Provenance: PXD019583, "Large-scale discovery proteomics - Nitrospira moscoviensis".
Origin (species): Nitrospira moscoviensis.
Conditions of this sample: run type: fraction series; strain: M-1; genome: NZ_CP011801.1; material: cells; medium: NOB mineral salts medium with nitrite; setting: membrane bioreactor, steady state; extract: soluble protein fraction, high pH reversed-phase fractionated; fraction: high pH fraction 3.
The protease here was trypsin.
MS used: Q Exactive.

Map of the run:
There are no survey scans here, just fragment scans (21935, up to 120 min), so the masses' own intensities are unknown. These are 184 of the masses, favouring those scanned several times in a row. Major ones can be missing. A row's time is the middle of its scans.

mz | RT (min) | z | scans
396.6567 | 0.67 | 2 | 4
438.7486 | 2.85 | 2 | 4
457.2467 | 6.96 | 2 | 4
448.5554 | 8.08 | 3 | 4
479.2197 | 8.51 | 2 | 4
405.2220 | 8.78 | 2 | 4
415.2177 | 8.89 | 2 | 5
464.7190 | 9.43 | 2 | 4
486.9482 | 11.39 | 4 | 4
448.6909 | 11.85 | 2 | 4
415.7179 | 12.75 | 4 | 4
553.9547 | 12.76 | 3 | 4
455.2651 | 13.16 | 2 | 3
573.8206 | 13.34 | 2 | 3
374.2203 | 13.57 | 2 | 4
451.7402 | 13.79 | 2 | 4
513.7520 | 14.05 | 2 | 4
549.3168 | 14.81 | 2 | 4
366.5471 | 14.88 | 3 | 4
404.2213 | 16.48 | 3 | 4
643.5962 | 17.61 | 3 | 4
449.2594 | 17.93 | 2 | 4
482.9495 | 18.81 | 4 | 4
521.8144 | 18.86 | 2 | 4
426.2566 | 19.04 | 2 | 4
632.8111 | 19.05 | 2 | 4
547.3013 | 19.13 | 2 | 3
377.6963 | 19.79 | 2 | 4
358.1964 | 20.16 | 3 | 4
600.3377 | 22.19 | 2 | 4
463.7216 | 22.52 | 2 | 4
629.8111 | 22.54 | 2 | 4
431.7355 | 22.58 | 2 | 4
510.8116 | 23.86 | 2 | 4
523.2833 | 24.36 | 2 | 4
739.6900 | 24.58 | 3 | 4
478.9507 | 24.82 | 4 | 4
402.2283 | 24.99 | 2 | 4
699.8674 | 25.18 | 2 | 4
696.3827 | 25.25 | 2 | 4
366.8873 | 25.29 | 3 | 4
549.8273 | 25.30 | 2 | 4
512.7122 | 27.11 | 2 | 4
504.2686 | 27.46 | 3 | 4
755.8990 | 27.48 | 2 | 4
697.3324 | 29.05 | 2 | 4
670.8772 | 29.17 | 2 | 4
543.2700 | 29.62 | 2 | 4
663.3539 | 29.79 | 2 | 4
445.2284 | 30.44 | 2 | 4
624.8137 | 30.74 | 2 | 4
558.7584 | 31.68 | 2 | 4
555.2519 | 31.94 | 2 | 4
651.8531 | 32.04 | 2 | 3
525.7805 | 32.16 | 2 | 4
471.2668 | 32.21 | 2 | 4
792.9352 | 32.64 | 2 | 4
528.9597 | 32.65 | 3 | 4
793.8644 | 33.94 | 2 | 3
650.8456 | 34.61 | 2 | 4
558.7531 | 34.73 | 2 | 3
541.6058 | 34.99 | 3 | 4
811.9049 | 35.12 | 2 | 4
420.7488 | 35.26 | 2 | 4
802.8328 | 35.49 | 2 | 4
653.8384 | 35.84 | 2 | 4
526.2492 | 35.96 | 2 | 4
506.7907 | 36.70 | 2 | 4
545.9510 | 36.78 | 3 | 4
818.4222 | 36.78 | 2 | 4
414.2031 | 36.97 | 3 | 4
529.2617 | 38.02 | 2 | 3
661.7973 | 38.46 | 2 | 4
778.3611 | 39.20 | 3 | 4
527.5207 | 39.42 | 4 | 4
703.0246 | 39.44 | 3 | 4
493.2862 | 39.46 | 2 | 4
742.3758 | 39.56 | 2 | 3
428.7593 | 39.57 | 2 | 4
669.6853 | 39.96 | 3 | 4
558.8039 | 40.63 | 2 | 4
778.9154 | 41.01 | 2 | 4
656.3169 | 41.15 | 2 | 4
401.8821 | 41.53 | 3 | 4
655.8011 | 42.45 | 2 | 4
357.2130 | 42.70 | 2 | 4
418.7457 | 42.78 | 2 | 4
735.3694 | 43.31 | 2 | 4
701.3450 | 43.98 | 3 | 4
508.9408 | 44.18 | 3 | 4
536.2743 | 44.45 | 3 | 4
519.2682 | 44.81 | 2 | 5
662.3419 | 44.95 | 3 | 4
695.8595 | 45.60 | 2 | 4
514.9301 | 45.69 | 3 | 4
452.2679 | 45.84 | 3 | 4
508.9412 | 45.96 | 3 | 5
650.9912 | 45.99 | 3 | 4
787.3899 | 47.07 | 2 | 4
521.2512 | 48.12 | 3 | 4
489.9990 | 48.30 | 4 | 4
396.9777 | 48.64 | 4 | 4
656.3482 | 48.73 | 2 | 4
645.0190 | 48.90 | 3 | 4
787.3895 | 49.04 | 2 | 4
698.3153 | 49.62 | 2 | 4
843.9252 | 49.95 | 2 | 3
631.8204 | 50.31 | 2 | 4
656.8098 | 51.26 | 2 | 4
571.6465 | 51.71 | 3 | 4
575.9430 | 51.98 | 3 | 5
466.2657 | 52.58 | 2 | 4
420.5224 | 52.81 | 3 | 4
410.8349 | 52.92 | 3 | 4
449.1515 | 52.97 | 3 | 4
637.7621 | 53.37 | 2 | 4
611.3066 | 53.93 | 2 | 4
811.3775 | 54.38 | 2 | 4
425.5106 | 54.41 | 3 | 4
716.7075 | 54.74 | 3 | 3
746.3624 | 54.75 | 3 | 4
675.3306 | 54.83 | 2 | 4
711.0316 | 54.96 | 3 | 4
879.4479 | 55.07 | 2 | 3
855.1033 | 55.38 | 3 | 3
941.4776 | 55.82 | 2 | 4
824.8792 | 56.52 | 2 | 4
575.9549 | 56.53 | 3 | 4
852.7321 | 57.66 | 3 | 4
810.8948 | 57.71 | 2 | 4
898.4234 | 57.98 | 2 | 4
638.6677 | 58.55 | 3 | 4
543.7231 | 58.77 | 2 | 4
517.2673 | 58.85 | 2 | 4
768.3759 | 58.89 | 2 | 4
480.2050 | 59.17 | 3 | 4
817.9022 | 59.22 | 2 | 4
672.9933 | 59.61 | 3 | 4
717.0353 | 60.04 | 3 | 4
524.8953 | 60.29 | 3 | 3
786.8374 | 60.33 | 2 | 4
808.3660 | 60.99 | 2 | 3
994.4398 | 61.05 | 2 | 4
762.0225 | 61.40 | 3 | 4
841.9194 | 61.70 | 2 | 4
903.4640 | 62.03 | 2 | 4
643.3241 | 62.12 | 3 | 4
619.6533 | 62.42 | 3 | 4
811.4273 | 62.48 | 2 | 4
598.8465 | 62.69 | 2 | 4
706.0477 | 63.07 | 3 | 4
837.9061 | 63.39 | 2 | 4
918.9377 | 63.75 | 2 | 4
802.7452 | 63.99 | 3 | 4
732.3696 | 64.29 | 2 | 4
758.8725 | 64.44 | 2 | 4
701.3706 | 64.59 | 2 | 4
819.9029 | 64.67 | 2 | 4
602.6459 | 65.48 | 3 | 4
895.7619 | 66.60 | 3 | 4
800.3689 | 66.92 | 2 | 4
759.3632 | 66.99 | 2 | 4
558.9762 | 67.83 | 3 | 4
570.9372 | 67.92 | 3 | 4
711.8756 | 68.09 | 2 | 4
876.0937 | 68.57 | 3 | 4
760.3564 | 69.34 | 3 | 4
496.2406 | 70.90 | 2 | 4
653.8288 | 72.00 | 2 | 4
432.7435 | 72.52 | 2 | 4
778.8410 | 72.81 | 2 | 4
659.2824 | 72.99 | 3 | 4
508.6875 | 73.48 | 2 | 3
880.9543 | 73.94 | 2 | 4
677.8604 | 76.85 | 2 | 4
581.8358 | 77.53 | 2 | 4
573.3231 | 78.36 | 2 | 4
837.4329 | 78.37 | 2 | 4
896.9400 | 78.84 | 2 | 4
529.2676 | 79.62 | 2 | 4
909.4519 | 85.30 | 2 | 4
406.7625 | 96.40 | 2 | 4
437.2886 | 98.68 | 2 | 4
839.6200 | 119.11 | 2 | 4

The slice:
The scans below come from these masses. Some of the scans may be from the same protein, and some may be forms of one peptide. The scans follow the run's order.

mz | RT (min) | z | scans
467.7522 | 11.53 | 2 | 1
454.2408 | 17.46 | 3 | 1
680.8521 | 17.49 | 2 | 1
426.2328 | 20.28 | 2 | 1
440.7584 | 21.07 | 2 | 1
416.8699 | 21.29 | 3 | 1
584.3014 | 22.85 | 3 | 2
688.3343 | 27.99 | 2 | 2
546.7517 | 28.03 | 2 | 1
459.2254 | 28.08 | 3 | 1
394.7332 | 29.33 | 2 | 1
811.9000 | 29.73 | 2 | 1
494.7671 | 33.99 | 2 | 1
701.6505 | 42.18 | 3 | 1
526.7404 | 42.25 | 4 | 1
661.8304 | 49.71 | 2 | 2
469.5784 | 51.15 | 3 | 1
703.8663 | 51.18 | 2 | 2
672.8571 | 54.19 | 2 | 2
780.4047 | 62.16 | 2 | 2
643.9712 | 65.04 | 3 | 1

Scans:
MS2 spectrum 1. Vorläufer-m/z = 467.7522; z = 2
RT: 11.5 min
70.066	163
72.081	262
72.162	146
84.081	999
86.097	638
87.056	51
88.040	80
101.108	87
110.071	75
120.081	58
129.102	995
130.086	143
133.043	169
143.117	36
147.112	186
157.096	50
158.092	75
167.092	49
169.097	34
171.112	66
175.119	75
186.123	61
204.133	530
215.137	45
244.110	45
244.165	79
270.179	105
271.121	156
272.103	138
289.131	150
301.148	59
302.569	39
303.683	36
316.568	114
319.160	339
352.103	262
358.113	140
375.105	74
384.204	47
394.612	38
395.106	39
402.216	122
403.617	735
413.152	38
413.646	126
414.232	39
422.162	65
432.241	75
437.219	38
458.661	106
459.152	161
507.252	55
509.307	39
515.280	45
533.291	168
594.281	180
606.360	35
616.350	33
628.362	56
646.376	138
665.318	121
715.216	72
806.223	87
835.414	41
Proposed sequence: VGLASSSASR (confidence 0.80)
From: Putative transcriptional regulator, MarR family (NITMOv2_2255, A0A0K2GCI3), if the peptide is right
Assignments:
72.081 → immonium V
86.097 → immonium L/I
129.102 → a2
157.096 → b2
158.092 → y1-NH3
175.119 → y1
270.179 → b3
289.131 → y6-NH3^2
507.252 → y5
515.280 → b6
594.281 → y6
665.318 → y7
835.414 → y9

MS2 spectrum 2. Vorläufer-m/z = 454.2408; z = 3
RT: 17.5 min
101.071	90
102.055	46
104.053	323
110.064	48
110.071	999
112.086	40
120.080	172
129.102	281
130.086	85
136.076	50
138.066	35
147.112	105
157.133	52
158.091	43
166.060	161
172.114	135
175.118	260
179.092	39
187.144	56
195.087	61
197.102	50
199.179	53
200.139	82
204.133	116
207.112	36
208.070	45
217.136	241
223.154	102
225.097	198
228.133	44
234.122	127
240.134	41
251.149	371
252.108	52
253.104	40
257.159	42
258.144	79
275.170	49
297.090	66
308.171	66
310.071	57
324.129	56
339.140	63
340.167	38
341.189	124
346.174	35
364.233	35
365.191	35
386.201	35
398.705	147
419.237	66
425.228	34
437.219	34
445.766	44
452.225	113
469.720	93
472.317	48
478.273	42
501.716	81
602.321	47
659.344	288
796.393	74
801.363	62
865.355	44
Proposed sequence: SHNLIHGGGAIER (confidence 0.99)
From: Glycosyltransferase 2-like domain-containing protein (NITMOv2_3506, A0A0K2GG16)
Assignments:
102.055 → immonium E
110.071 → immonium H
112.086 → immonium R-NH3
158.091 → y1-NH3
175.118 → y1
197.102 → a2
225.097 → b2
252.108 → internal-HGG
308.171 → internal-IHG
339.140 → b3
364.233 → internal-LIH
365.191 → internal-HNL
398.705 → y8^2
425.228 → y12^3
437.219 → b9^2
452.225 → b4
478.273 → internal-HNLI
602.321 → y6
659.344 → y7
796.393 → y8

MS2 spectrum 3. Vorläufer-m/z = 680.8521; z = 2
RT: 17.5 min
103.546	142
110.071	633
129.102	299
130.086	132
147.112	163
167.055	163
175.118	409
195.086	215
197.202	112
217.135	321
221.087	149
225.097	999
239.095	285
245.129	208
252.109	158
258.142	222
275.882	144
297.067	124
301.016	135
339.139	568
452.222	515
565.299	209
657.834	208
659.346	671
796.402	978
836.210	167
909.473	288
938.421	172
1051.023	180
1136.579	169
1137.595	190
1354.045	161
Same neutral mass as scan 2, in a different charge state and at about the same time. Recurring here: scan 2's b2, b3, b4, y1, y7 and y8.
Proposed sequence: SHNLIHGGGAIER (confidence 0.99)
From: Glycosyltransferase 2-like domain-containing protein (NITMOv2_3506, A0A0K2GG16)
Assignments:
110.071 → immonium H
175.118 → y1
195.086 → internal-HG
225.097 → b2
252.109 → internal-HN
339.139 → b3
452.222 → b4
659.346 → y7
796.402 → y8

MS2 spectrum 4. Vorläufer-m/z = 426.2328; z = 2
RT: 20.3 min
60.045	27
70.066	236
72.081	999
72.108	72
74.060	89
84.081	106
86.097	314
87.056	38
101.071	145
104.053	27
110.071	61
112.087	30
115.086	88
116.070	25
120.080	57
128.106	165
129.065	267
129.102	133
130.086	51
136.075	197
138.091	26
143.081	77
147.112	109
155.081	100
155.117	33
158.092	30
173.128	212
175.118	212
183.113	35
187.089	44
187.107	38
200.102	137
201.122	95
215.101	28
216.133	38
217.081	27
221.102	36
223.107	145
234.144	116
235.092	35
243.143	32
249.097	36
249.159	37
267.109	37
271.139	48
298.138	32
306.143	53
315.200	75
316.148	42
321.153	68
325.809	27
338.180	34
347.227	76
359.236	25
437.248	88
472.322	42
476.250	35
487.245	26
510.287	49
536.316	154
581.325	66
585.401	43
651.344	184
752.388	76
Proposed sequence: AGAAAYLSK (confidence 0.98)
From: Putative Histidine kinase family (NITMOv2_2701, A0A0K2GER9)
Assignments:
60.045 → immonium S
84.081 → immonium K-NH3
86.097 → immonium L/I
101.071 → a2
129.065 → b2
129.102 → y1-H2O
130.086 → y1-NH3
136.075 → immonium Y
147.112 → y1
200.102 → b3
216.133 → y2-H2O
234.144 → y2
243.143 → a4
271.139 → b4
306.143 → internal-AAY
347.227 → y3
510.287 → y4
581.325 → y5
Looks chimeric with: VTDVVYR, charge 2, m/z 426.23; its peaks: y1 175.118, b2 201.122, b3 316.148, y2 338.180, y3 437.248, y4 536.316, y5 651.344, y6 752.388

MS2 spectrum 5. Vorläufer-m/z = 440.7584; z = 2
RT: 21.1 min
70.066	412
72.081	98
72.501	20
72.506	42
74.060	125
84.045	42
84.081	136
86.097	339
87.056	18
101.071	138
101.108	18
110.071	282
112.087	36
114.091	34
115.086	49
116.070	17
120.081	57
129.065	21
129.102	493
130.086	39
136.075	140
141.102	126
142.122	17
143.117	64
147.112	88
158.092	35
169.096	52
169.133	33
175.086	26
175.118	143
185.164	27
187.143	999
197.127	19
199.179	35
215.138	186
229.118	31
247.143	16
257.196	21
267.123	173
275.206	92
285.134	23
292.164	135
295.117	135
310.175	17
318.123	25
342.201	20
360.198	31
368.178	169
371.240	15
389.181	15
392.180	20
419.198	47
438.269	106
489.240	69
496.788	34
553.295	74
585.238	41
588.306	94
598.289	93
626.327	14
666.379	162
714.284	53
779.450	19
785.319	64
Proposed sequence: TLLDYKK (confidence 0.99)
From: Iron-sulfur cluster carrier protein (NITMOv2_0339, A0A0K2G844)
Assignments:
74.060 → a1
84.081 → immonium K-NH3
86.097 → immonium L/I
101.108 → immonium K
129.102 → y1-H2O
130.086 → y1-NH3
136.075 → immonium Y
147.112 → y1
187.143 → a2
197.127 → b2-H2O
215.138 → b2
257.196 → y2-H2O
275.206 → y2
342.201 → internal-LLD
392.180 → internal-LDY
438.269 → y3
553.295 → y4
666.379 → y5

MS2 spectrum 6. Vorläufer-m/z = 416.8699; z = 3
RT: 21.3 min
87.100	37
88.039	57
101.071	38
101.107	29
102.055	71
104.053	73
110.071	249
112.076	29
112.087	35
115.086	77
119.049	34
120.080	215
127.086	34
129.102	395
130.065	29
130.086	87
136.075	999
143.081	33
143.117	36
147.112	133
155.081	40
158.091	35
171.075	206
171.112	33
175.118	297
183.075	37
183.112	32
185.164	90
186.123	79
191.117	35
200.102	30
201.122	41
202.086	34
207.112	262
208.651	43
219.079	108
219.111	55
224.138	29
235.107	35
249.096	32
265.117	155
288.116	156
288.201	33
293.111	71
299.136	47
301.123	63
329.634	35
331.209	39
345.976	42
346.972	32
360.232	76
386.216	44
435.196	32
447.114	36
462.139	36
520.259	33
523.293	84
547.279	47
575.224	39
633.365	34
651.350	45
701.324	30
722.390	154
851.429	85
Proposed sequence: AYYEAQYGKR (confidence 0.99)
From: dTDP-glucose 4,6-dehydratase (rmlB, A0A0K2GGY4)
Assignments:
101.071 → immonium Q
101.107 → immonium K
102.055 → immonium E
112.087 → immonium R-NH3
136.075 → immonium Y
158.091 → y1-NH3
175.118 → y1
207.112 → a2
235.107 → b2
360.232 → y3
523.293 → y4
651.350 → y5
722.390 → y6
851.429 → y7

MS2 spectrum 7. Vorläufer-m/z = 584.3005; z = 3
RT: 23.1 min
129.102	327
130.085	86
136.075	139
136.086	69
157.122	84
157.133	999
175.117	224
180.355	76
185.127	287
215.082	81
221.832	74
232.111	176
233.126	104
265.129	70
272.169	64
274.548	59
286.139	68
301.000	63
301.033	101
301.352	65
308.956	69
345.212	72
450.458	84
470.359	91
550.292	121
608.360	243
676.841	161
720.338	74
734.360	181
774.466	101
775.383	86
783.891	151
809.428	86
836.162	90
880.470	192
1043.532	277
Proposed sequence: AIVDATHYASNPAHRK (confidence 0.90)
From: Putative nitrate ABC transporter, nitrate binding protein NrtA (NITMOv2_1271, A0A0K2GA00)
Assignments:
129.102 → y1-H2O
130.085 → y1-NH3
136.075 → immonium Y
157.133 → a2
185.127 → b2
286.139 → internal-VDA
608.360 → y5
676.841 → y12^2
734.360 → y13^2
775.383 → y14-NH3^2
783.891 → y14^2
809.428 → y7
880.470 → y8
1043.532 → y9

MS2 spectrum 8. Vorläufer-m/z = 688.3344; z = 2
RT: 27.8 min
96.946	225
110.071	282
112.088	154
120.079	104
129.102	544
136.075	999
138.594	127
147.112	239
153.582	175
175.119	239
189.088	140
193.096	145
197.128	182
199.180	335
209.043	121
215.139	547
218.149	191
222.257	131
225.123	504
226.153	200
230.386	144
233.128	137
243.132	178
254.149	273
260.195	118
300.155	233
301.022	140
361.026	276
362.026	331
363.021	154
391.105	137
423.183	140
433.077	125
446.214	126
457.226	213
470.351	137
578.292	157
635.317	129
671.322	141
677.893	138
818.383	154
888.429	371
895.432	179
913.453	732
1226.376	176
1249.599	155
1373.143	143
Proposed sequence: ELGYPTHAGTMAK (confidence 0.99)
From: Putative nitrate ABC transporter, nitrate binding protein NrtA (NITMOv2_1271, A0A0K2GA00)
Assignments:
110.071 → immonium H
129.102 → y1-H2O
136.075 → immonium Y
147.112 → y1
215.139 → a2
218.149 → y2
225.123 → b2-H2O
243.132 → b2
300.155 → b3
457.226 → y9^2
578.292 → y6
895.432 → y9-H2O
913.453 → y9

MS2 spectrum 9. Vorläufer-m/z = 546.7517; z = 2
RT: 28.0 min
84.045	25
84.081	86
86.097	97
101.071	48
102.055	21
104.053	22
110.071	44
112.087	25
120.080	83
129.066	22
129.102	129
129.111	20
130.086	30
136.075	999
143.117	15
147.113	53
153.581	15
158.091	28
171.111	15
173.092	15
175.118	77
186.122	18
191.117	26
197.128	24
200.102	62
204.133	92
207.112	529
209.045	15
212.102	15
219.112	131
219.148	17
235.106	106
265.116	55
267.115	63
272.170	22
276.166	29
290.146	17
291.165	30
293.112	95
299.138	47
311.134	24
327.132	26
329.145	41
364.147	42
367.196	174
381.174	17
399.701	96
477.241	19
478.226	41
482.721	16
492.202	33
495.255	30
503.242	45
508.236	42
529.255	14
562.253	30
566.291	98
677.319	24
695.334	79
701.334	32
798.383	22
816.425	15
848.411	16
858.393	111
Compared with scan 6, the neutral mass is about 156.10 Da lighter. Shared peaks include that scan's b2. Moved by the same mass: that scan's y3 to 204.133 (y2 here), y4 to 367.196 (y3 here), y5 to 495.255 (y4 here), y6 to 566.291 (y5 here), y7 to 695.334 (y6 here).
Proposed sequence: AYYEAQYGK (confidence 0.99)
From: dTDP-glucose 4,6-dehydratase (rmlB, A0A0K2GGY4)
Assignments:
84.045 → immonium E-H2O
84.081 → immonium K-NH3
101.071 → immonium Q
102.055 → immonium E
129.102 → y1-H2O
130.086 → y1-NH3
136.075 → immonium Y
147.113 → y1
186.122 → y2-H2O
200.102 → internal-AQ
204.133 → y2
207.112 → a2
235.106 → b2
265.116 → internal-YE-CO
293.112 → internal-YE
299.138 → internal-YY-CO
311.134 → internal-EAQ-H2O
327.132 → internal-YY
329.145 → internal-EAQ
364.147 → internal-YEA
367.196 → y3
477.241 → y4-H2O
478.226 → y4-NH3
495.255 → y4
566.291 → y5
677.319 → y6-H2O
695.334 → y6
858.393 → y7

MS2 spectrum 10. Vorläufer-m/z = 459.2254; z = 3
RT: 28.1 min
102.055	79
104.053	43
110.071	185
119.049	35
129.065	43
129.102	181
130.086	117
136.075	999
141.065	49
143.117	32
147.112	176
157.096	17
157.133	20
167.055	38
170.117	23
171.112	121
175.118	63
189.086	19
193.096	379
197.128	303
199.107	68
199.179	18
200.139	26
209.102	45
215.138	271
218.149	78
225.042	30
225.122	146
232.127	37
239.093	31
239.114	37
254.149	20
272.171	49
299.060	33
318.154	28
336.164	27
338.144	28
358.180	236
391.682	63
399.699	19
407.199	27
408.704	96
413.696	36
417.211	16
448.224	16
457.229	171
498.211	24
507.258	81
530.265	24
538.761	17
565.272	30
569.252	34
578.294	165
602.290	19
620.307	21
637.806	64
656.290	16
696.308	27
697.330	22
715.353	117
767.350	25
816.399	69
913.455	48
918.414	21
Same neutral mass as scan 8, at another charge and at about the same time. Shared peaks include scan 8's y1, y2, y6, y9 and y9^2.
Proposed sequence: ELGYPTHAGTMAK (confidence 0.99)
From: Putative nitrate ABC transporter, nitrate binding protein NrtA (NITMOv2_1271, A0A0K2GA00)
Assignments:
102.055 → a1
104.053 → immonium M
110.071 → immonium H
129.065 → internal-AG
129.102 → y1-H2O
130.086 → y1-NH3
136.075 → immonium Y
143.117 → internal-LG-CO
147.112 → y1
171.112 → internal-LG
199.107 → internal-PT
200.139 → y2-H2O
209.102 → internal-HA
215.138 → a2
218.149 → y2
225.122 → b2-H2O
239.114 → internal-TH
318.154 → internal-PTH-H2O
336.164 → internal-PTH
358.180 → y7^2
407.199 → internal-PTHA
408.704 → y8^2
448.224 → y9-H2O^2
457.229 → y9^2
507.258 → y5
538.761 → y10^2
565.272 → internal-PTHAGT
578.294 → y6
715.353 → y7
816.399 → y8
913.455 → y9

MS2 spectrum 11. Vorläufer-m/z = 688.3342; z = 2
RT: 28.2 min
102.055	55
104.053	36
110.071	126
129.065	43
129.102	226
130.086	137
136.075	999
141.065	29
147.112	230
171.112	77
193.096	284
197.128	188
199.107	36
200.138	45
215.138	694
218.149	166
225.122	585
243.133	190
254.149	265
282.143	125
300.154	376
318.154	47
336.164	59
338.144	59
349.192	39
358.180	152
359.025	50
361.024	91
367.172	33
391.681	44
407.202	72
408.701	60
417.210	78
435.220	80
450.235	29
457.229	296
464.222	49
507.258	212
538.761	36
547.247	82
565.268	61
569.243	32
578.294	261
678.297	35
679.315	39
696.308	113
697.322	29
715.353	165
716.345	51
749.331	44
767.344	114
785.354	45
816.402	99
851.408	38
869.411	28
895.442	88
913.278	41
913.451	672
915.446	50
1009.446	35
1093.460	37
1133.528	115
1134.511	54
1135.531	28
The same precursor as scan 8 and at about the same time. Shared peaks include that scan's b2, b3, y1, y2, y6, y9 and y9^2.
Proposed sequence: ELGYPTHAGTMAK (confidence 0.99)
From: Putative nitrate ABC transporter, nitrate binding protein NrtA (NITMOv2_1271, A0A0K2GA00)
Assignments:
102.055 → a1
104.053 → immonium M
110.071 → immonium H
129.065 → internal-AG
129.102 → y1-H2O
130.086 → y1-NH3
136.075 → immonium Y
147.112 → y1
171.112 → internal-LG
199.107 → internal-PT
200.138 → y2-H2O
215.138 → a2
218.149 → y2
225.122 → b2-H2O
243.133 → b2
282.143 → b3-H2O
300.154 → b3
318.154 → internal-PTH-H2O
336.164 → internal-PTH
349.192 → y3
358.180 → y7^2
367.172 → internal-THAG
407.202 → internal-PTHA
408.701 → y8^2
450.235 → y4
457.229 → y9^2
464.222 → internal-PTHAG
507.258 → y5
538.761 → y10^2
565.268 → internal-PTHAGT
578.294 → y6
715.353 → y7
816.402 → y8
851.408 → b8-H2O
869.411 → b8
895.442 → y9-H2O
913.451 → y9
1133.528 → y11

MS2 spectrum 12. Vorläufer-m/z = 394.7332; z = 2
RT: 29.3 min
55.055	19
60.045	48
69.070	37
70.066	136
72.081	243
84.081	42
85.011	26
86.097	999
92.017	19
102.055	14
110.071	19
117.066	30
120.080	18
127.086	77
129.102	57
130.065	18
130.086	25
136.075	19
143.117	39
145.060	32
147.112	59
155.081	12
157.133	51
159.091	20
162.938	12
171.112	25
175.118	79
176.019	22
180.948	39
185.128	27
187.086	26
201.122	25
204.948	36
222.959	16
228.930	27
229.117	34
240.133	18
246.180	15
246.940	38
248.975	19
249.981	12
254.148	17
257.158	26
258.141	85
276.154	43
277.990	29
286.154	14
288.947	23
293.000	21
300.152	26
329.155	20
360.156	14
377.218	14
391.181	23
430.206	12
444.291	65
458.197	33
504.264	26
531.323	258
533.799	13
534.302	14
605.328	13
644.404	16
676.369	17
Proposed sequence: SGISGLVR (confidence 0.95)
From: Ribonuclease PH (rph, A0A0K2GCU8)
Assignments:
60.045 → a1
72.081 → immonium V
86.097 → immonium L/I
117.066 → a2
143.117 → internal-GI-CO
145.060 → b2
171.112 → internal-GI
175.118 → y1
201.122 → internal-IS
240.133 → b3-H2O
257.158 → y2-NH3
258.141 → b3
444.291 → y4
531.323 → y5
644.404 → y6

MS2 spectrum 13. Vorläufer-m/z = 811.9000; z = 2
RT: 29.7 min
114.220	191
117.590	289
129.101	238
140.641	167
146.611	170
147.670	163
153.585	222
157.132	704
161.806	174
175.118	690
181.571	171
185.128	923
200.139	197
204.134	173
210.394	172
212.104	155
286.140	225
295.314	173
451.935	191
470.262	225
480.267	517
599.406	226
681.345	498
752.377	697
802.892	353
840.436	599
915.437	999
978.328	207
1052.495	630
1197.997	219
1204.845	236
Relative to scan 7, this peptide measures about 128.09 Da lighter. The peaks in common include scan 7's b2. Shifted by that mass: scan 7's y5 to 480.267 (y4 here), y7 to 681.345 (y6 here), y8 to 752.377 (y7 here), y9 to 915.437 (y8 here).
Proposed sequence: AIVDATHYASNPAHR (confidence 0.99)
From: Putative nitrate ABC transporter, nitrate binding protein NrtA (NITMOv2_1271, A0A0K2GA00)
Assignments:
157.132 → a2
175.118 → y1
185.128 → b2
212.104 → internal-NP
286.140 → internal-VDA
470.262 → b5
480.267 → y4
681.345 → y6
752.377 → y7
802.892 → prec-H2O^2
915.437 → y8
1052.495 → y9

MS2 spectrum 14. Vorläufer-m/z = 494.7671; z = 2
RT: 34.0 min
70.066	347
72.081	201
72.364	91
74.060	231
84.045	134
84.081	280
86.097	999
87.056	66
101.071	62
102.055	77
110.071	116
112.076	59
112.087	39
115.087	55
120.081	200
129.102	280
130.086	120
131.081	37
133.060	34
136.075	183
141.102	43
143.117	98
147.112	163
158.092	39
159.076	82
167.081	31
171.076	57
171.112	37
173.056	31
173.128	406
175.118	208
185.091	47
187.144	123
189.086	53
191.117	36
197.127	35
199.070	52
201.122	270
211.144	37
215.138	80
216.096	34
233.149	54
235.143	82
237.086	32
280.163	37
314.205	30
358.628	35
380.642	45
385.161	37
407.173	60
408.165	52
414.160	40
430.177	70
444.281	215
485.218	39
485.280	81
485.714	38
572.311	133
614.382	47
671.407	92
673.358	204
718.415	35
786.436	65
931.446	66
Proposed sequence: ESTGGLPSLK (confidence 0.90)
From: Formimidoyltransferase-cyclodeaminase (NITMOv2_4516, A0A0K2GIX2)
Assignments:
70.066 → immonium P
74.060 → immonium T
84.045 → immonium E-H2O
84.081 → immonium K-NH3
86.097 → immonium L/I
102.055 → a1
129.102 → y1-H2O
130.086 → y1-NH3
147.112 → y1
189.086 → a2
199.070 → b2-H2O
216.096 → internal-TGG
414.160 → b5-H2O
444.281 → y4
614.382 → y6
671.407 → y7

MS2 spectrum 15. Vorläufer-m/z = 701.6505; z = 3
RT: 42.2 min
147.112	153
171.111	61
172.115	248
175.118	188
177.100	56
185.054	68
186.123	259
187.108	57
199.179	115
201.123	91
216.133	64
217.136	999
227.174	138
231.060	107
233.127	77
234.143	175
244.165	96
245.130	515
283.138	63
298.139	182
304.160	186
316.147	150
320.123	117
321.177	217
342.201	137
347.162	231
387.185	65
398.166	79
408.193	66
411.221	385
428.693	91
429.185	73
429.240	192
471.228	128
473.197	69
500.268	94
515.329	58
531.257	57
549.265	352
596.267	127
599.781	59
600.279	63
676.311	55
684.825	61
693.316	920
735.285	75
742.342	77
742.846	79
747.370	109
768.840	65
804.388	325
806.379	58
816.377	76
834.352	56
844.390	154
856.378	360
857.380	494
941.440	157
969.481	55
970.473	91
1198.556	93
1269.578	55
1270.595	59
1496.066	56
Proposed sequence: DDGKGFDVAAADHGPTPMSSK (confidence 0.99)
From: Putative Histidine kinase family (NITMOv2_2701, A0A0K2GER9)
Assignments:
147.112 → y1
216.133 → y2-H2O
231.060 → b2
234.143 → y2
320.123 → internal-GFD
321.177 → y3
398.166 → b4-H2O
471.228 → y9^2
473.197 → b5
531.257 → y5-H2O
549.265 → y5
599.781 → y12^2
600.279 → y12^2 iso1
676.311 → y14-NH3^2
684.825 → y14^2
735.285 → b7
742.342 → y15^2
742.846 → y15^2 iso1
747.370 → y7
768.840 → b16-H2O^2
804.388 → y8
834.352 → b8
844.390 → y17^2
941.440 → y9
1198.556 → y12
1269.578 → y13

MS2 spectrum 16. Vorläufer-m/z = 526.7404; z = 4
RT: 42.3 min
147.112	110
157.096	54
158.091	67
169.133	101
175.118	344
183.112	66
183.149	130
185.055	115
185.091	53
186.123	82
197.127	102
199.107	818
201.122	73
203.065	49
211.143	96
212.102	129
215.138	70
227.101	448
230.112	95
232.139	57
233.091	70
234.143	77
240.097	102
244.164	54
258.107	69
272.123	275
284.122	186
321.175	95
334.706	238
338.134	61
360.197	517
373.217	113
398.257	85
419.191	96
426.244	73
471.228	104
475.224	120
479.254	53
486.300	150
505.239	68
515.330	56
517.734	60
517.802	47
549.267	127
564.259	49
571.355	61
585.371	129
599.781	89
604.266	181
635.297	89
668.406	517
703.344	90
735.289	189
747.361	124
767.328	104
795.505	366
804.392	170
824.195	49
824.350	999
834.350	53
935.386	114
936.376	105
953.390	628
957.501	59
Proposed sequence: DDGKGFDVAAADHGPTPMSSK selected as M+1 (confidence 0.90)
From: Putative Histidine kinase family (NITMOv2_2701, A0A0K2GER9)
Assignments:
147.112 → y1
203.065 → a2
234.143 → y2
321.175 → y3
471.228 → y9^2
549.267 → y5
564.259 → y11^2
599.781 → y12^2
635.297 → y13^2
735.289 → b7
747.361 → y7
804.392 → y8
834.350 → b8

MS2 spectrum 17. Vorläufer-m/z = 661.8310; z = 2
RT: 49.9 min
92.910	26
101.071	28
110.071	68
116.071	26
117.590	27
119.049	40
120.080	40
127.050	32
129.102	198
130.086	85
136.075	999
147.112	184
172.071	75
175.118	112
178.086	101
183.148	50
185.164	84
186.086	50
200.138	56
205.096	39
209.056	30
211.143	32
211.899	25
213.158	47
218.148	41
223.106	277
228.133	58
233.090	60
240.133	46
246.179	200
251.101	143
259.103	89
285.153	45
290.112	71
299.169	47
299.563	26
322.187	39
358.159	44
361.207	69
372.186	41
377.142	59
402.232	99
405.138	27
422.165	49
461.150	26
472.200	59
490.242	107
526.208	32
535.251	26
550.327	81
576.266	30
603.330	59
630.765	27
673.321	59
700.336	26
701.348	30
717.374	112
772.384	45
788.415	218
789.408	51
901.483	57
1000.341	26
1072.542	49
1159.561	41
Proposed sequence: YSGNLANLEDVK (confidence 0.99)
From: dTDP-glucose 4,6-dehydratase (rmlB, A0A0K2GGY4)
Assignments:
129.102 → y1-H2O
130.086 → y1-NH3
136.075 → immonium Y
147.112 → y1
172.071 → internal-GN
186.086 → internal-AN
200.138 → internal-NL-CO
223.106 → a2
228.133 → internal-NL
233.090 → b2-H2O
246.179 → y2
251.101 → b2
259.103 → internal-SGN
285.153 → internal-GNL
290.112 → b3-H2O
299.169 → internal-NLA
358.159 → internal-LED
361.207 → y3
372.186 → internal-SGNL
405.138 → b4-NH3
422.165 → b4
472.200 → internal-NLED
490.242 → y4
535.251 → b5
603.330 → y5
717.374 → y6
788.415 → y7
901.483 → y8

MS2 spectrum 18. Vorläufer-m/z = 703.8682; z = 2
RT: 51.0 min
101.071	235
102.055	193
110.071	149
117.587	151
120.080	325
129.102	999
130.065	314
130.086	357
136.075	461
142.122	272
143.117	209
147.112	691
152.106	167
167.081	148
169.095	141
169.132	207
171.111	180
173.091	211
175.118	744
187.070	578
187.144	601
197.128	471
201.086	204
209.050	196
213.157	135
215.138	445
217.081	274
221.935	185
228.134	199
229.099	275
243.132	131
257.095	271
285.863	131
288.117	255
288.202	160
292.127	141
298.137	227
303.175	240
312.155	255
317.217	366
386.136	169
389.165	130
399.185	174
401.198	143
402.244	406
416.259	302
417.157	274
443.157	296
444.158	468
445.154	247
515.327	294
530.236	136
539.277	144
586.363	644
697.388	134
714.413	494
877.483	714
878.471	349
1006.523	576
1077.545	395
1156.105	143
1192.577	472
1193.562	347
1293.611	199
Proposed sequence: LTDAEYQAIVQR (confidence 0.90)
From: EVE domain-containing protein (NITMOv2_1337, A0A0K2G9Z4)
Assignments:
101.071 → immonium Q
102.055 → immonium E
136.075 → immonium Y
175.118 → y1
187.144 → a2
197.128 → b2-H2O
215.138 → b2
288.117 → internal-TDA
303.175 → y2
312.155 → b3-H2O
401.198 → b4
402.244 → y3
417.157 → internal-TDAE
515.327 → y4
530.236 → b5
539.277 → y9^2
586.363 → y5
697.388 → y6-NH3
714.413 → y6
877.483 → y7
1006.523 → y8
1192.577 → y10

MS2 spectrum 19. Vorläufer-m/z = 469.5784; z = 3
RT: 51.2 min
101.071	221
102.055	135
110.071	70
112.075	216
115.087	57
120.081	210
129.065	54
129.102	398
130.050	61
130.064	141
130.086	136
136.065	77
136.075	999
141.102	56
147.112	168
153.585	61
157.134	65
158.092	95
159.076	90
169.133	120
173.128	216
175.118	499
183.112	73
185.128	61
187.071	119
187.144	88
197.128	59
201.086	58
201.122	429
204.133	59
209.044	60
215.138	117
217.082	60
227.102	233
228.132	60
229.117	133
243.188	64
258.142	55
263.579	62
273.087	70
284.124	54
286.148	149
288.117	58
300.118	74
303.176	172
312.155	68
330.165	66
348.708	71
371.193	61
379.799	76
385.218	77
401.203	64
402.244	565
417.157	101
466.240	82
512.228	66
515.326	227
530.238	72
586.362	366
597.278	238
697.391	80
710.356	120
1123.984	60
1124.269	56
The same neutral mass as scan 18, at another charge and at about the same time. Recurring here: scan 18's b2, b4, b5, y1, y2, y3, y4 and y5.
Proposed sequence: LTDAEYQAIVQR (confidence 0.99)
From: EVE domain-containing protein (NITMOv2_1337, A0A0K2G9Z4)
Assignments:
101.071 → immonium Q
102.055 → immonium E
136.075 → immonium Y
157.134 → internal-AI-CO
158.092 → y1-NH3
159.076 → internal-DA-CO
175.118 → y1
185.128 → internal-AI
187.071 → internal-DA
187.144 → a2
197.128 → b2-H2O
201.086 → internal-AE
215.138 → b2
217.082 → internal-TD
228.132 → internal-VQ
286.148 → y2-NH3
288.117 → internal-TDA
303.176 → y2
312.155 → b3-H2O
330.165 → b3
385.218 → y3-NH3
401.203 → b4
402.244 → y3
417.157 → internal-TDAE
512.228 → b5-H2O
515.326 → y4
530.238 → b5
586.362 → y5
697.391 → y6-NH3

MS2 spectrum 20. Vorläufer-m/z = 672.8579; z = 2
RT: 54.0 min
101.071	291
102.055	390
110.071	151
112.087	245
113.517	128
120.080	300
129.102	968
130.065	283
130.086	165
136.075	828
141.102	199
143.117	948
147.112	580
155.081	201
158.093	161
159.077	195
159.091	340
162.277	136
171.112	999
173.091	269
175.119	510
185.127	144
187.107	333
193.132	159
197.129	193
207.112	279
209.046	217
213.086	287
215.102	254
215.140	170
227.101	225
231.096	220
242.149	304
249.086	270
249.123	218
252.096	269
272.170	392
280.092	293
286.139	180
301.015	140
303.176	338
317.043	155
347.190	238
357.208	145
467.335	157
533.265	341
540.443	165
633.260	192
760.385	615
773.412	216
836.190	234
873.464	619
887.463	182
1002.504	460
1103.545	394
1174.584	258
Proposed sequence: GLATELNLTEQR (confidence 0.99)
From: Putative Histidine kinase family (NITMOv2_2701, A0A0K2GER9)
Assignments:
101.071 → immonium Q
102.055 → immonium E
112.087 → immonium R-NH3
143.117 → a2
158.093 → y1-NH3
171.112 → b2
175.119 → y1
242.149 → b3
303.176 → y2
533.265 → y4
760.385 → y6
873.464 → y7
1002.504 → y8
1103.545 → y9
1174.584 → y10

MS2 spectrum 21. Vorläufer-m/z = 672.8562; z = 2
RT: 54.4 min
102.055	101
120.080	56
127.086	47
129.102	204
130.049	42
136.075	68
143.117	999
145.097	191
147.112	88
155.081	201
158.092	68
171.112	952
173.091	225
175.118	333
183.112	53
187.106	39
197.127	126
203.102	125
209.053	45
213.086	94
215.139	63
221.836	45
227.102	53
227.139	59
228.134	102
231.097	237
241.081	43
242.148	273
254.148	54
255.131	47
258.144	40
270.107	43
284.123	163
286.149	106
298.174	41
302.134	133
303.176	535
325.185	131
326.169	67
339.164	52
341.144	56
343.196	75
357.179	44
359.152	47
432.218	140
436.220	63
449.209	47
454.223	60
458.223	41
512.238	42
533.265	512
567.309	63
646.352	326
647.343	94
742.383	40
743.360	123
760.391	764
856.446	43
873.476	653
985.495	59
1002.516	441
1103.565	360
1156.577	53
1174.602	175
The same precursor as scan 20 and at about the same time. Shared peaks include that scan's y1, y2, y4, y6, y7, y8, y9 and y10.
Proposed sequence: GLATELNLTEQR (confidence 0.99)
From: Putative Histidine kinase family (NITMOv2_2701, A0A0K2GER9)
Assignments:
102.055 → immonium E
143.117 → a2
145.097 → internal-AT-CO
155.081 → internal-AT-H2O
158.092 → y1-NH3
171.112 → b2
173.091 → internal-AT
175.118 → y1
197.127 → internal-LT-H2O
203.102 → internal-TE-CO
213.086 → internal-TE-H2O
215.139 → internal-LT
228.134 → internal-LN
231.097 → internal-TE
242.148 → b3
284.123 → internal-ATE-H2O
286.149 → y2-NH3
302.134 → internal-ATE
303.176 → y2
325.185 → b4-H2O
341.144 → internal-TEQ-H2O
343.196 → b4
359.152 → internal-TEQ
432.218 → y3
454.223 → b5-H2O
458.223 → internal-TELN
533.265 → y4
567.309 → b6-H2O
646.352 → y5
742.383 → y6-H2O
743.360 → y6-NH3
760.391 → y6
856.446 → y7-NH3
873.476 → y7
985.495 → y8-NH3
1002.516 → y8
1103.565 → y9
1174.602 → y10

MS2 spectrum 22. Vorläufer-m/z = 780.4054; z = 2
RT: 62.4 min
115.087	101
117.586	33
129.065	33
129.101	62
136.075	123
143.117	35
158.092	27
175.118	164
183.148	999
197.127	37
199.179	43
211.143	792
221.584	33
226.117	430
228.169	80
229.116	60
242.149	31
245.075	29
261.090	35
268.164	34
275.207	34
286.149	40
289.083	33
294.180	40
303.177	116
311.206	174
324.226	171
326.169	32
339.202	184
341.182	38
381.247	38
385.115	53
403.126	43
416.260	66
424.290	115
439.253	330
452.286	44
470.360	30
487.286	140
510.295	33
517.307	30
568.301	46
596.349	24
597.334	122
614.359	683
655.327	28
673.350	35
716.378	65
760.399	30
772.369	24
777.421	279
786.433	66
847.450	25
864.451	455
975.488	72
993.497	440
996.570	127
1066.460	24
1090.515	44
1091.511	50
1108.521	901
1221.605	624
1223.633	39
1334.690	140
Proposed sequence: GAPLLDESYPTIQR (confidence 0.99)
From: Iron-sulfur cluster carrier protein (NITMOv2_0339, A0A0K2G844)
Assignments:
129.065 → b2
136.075 → immonium Y
158.092 → y1-NH3
175.118 → y1
183.148 → internal-PL-CO
211.143 → internal-PL
226.117 → b3
229.116 → internal-LD
242.149 → internal-IQ
245.075 → internal-DE
286.149 → y2-NH3
303.177 → y2
311.206 → a4
324.226 → internal-PLL
339.202 → b4
416.260 → y3
424.290 → a5
439.253 → internal-PLLD
452.286 → b5
517.307 → y4
596.349 → y5-H2O
597.334 → y5-NH3
614.359 → y5
655.327 → internal-PLLDES
716.378 → y12^2
760.399 → y6-NH3
777.421 → y6
864.451 → y7
975.488 → y8-H2O
993.497 → y8
1090.515 → y9-H2O
1091.511 → y9-H2O iso1
1108.521 → y9
1221.605 → y10
1334.690 → y11

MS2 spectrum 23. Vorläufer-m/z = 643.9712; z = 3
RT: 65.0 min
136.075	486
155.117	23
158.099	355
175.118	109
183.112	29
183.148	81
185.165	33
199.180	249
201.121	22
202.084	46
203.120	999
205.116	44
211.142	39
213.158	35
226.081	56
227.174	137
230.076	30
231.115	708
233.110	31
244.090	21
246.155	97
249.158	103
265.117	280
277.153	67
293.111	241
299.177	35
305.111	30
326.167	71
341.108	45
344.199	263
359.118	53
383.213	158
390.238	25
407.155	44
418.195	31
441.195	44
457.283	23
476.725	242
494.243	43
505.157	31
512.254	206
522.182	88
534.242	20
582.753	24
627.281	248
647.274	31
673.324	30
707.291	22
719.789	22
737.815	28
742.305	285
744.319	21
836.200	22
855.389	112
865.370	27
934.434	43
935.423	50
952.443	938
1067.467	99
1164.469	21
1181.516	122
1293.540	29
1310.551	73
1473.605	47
Proposed sequence: MVLIYENDPLDDEHAR (confidence 0.99)
From: Uncharacterized protein (NITMOv2_2406, A0A0K2GCY4)
Assignments:
136.075 → immonium Y
175.118 → y1
183.148 → internal-PL-CO
185.165 → internal-VL-CO
199.180 → internal-LI-CO
203.120 → a2
211.142 → internal-PL
213.158 → internal-VL
226.081 → internal-EN-H2O
227.174 → internal-LI
230.076 → internal-ND
231.115 → b2
244.090 → internal-EN
246.155 → y2
249.158 → internal-IY-CO
265.117 → internal-YE-CO
277.153 → internal-IY
293.111 → internal-YE
326.167 → internal-DPL
341.108 → internal-END-H2O
344.199 → b3
359.118 → internal-END
383.213 → y3
390.238 → internal-LIY
407.155 → internal-YEN
441.195 → internal-DPLD
457.283 → b4
476.725 → y8^2
494.243 → y4-H2O
512.254 → y4
522.182 → internal-YEND
534.242 → y9^2
582.753 → y10-NH3^2
627.281 → y5
647.274 → y11-NH3^2
707.291 → internal-PLDDEH
742.305 → y6
855.389 → y7
934.434 → y8-H2O
935.423 → y8-NH3
952.443 → y8
1067.467 → y9
1181.516 → y10
1293.540 → y11-NH3
1310.551 → y11
1473.605 → y12

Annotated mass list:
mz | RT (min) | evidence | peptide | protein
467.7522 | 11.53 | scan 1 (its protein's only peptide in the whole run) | VGLASSSASR (uncertain) | Putative transcriptional regulator, MarR family (A0A0K2GCI3), if the peptide is right (rests on one peptide)
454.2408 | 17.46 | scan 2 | SHNLIHGGGAIER | Glycosyltransferase 2-like domain-containing protein (A0A0K2GG16)
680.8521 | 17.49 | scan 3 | SHNLIHGGGAIER | Glycosyltransferase 2-like domain-containing protein (A0A0K2GG16)
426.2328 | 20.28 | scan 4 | AGAAAYLSK | Putative Histidine kinase family (A0A0K2GER9)
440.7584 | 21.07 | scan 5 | TLLDYKK | Iron-sulfur cluster carrier protein (A0A0K2G844)
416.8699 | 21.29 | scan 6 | AYYEAQYGKR | rmlB
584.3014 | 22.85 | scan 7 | AIVDATHYASNPAHRK | Putative nitrate ABC transporter, nitrate binding protein NrtA (A0A0K2GA00)
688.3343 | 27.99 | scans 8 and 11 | ELGYPTHAGTMAK | Putative nitrate ABC transporter, nitrate binding protein NrtA (A0A0K2GA00)
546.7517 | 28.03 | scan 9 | AYYEAQYGK | rmlB
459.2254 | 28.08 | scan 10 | ELGYPTHAGTMAK | Putative nitrate ABC transporter, nitrate binding protein NrtA (A0A0K2GA00)
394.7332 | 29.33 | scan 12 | SGISGLVR | rph
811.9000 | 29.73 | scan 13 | AIVDATHYASNPAHR | Putative nitrate ABC transporter, nitrate binding protein NrtA (A0A0K2GA00)
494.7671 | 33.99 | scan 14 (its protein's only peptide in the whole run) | ESTGGLPSLK | Formimidoyltransferase-cyclodeaminase (A0A0K2GIX2) (rests on one peptide)
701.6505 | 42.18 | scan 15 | DDGKGFDVAAADHGPTPMSSK | Putative Histidine kinase family (A0A0K2GER9)
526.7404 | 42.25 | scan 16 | DDGKGFDVAAADHGPTPMSSK selected as M+1 | Putative Histidine kinase family (A0A0K2GER9)
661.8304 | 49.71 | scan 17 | YSGNLANLEDVK | rmlB
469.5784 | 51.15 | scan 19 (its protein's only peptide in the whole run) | LTDAEYQAIVQR | EVE domain-containing protein (A0A0K2G9Z4) (rests on one peptide)
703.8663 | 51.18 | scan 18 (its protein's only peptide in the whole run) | LTDAEYQAIVQR | EVE domain-containing protein (A0A0K2G9Z4) (rests on one peptide)
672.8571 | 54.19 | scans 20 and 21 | GLATELNLTEQR | Putative Histidine kinase family (A0A0K2GER9)
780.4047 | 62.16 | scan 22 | GAPLLDESYPTIQR | Iron-sulfur cluster carrier protein (A0A0K2G844)
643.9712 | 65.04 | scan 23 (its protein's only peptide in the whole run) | MVLIYENDPLDDEHAR | Uncharacterized protein (A0A0K2GCY4) (rests on one peptide)

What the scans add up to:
- Scans 4, 15, 16, 20 and 21: 3 peptides of Putative Histidine kinase family (NITMOv2_2701, A0A0K2GER9). These scans cover residues 283-294, 441-461 and 634-642 of its 685 residues.
- Scans 5 and 22: 2 peptides of Iron-sulfur cluster carrier protein (NITMOv2_0339, A0A0K2G844). These scans cover residues 273-286 and 296-302 of its 308 residues.
- Scans 6, 9 and 17: 3 peptides of dTDP-glucose 4,6-dehydratase (rmlB, A0A0K2GGY4). These scans cover residues 35-46 and 323-332 of its 341 residues.
- Scans 7, 8, 10, 11 and 13: 3 peptides of Putative nitrate ABC transporter, nitrate binding protein NrtA (NITMOv2_1271, A0A0K2GA00). These scans cover residues 315-330 and 420-432 of its 458 residues.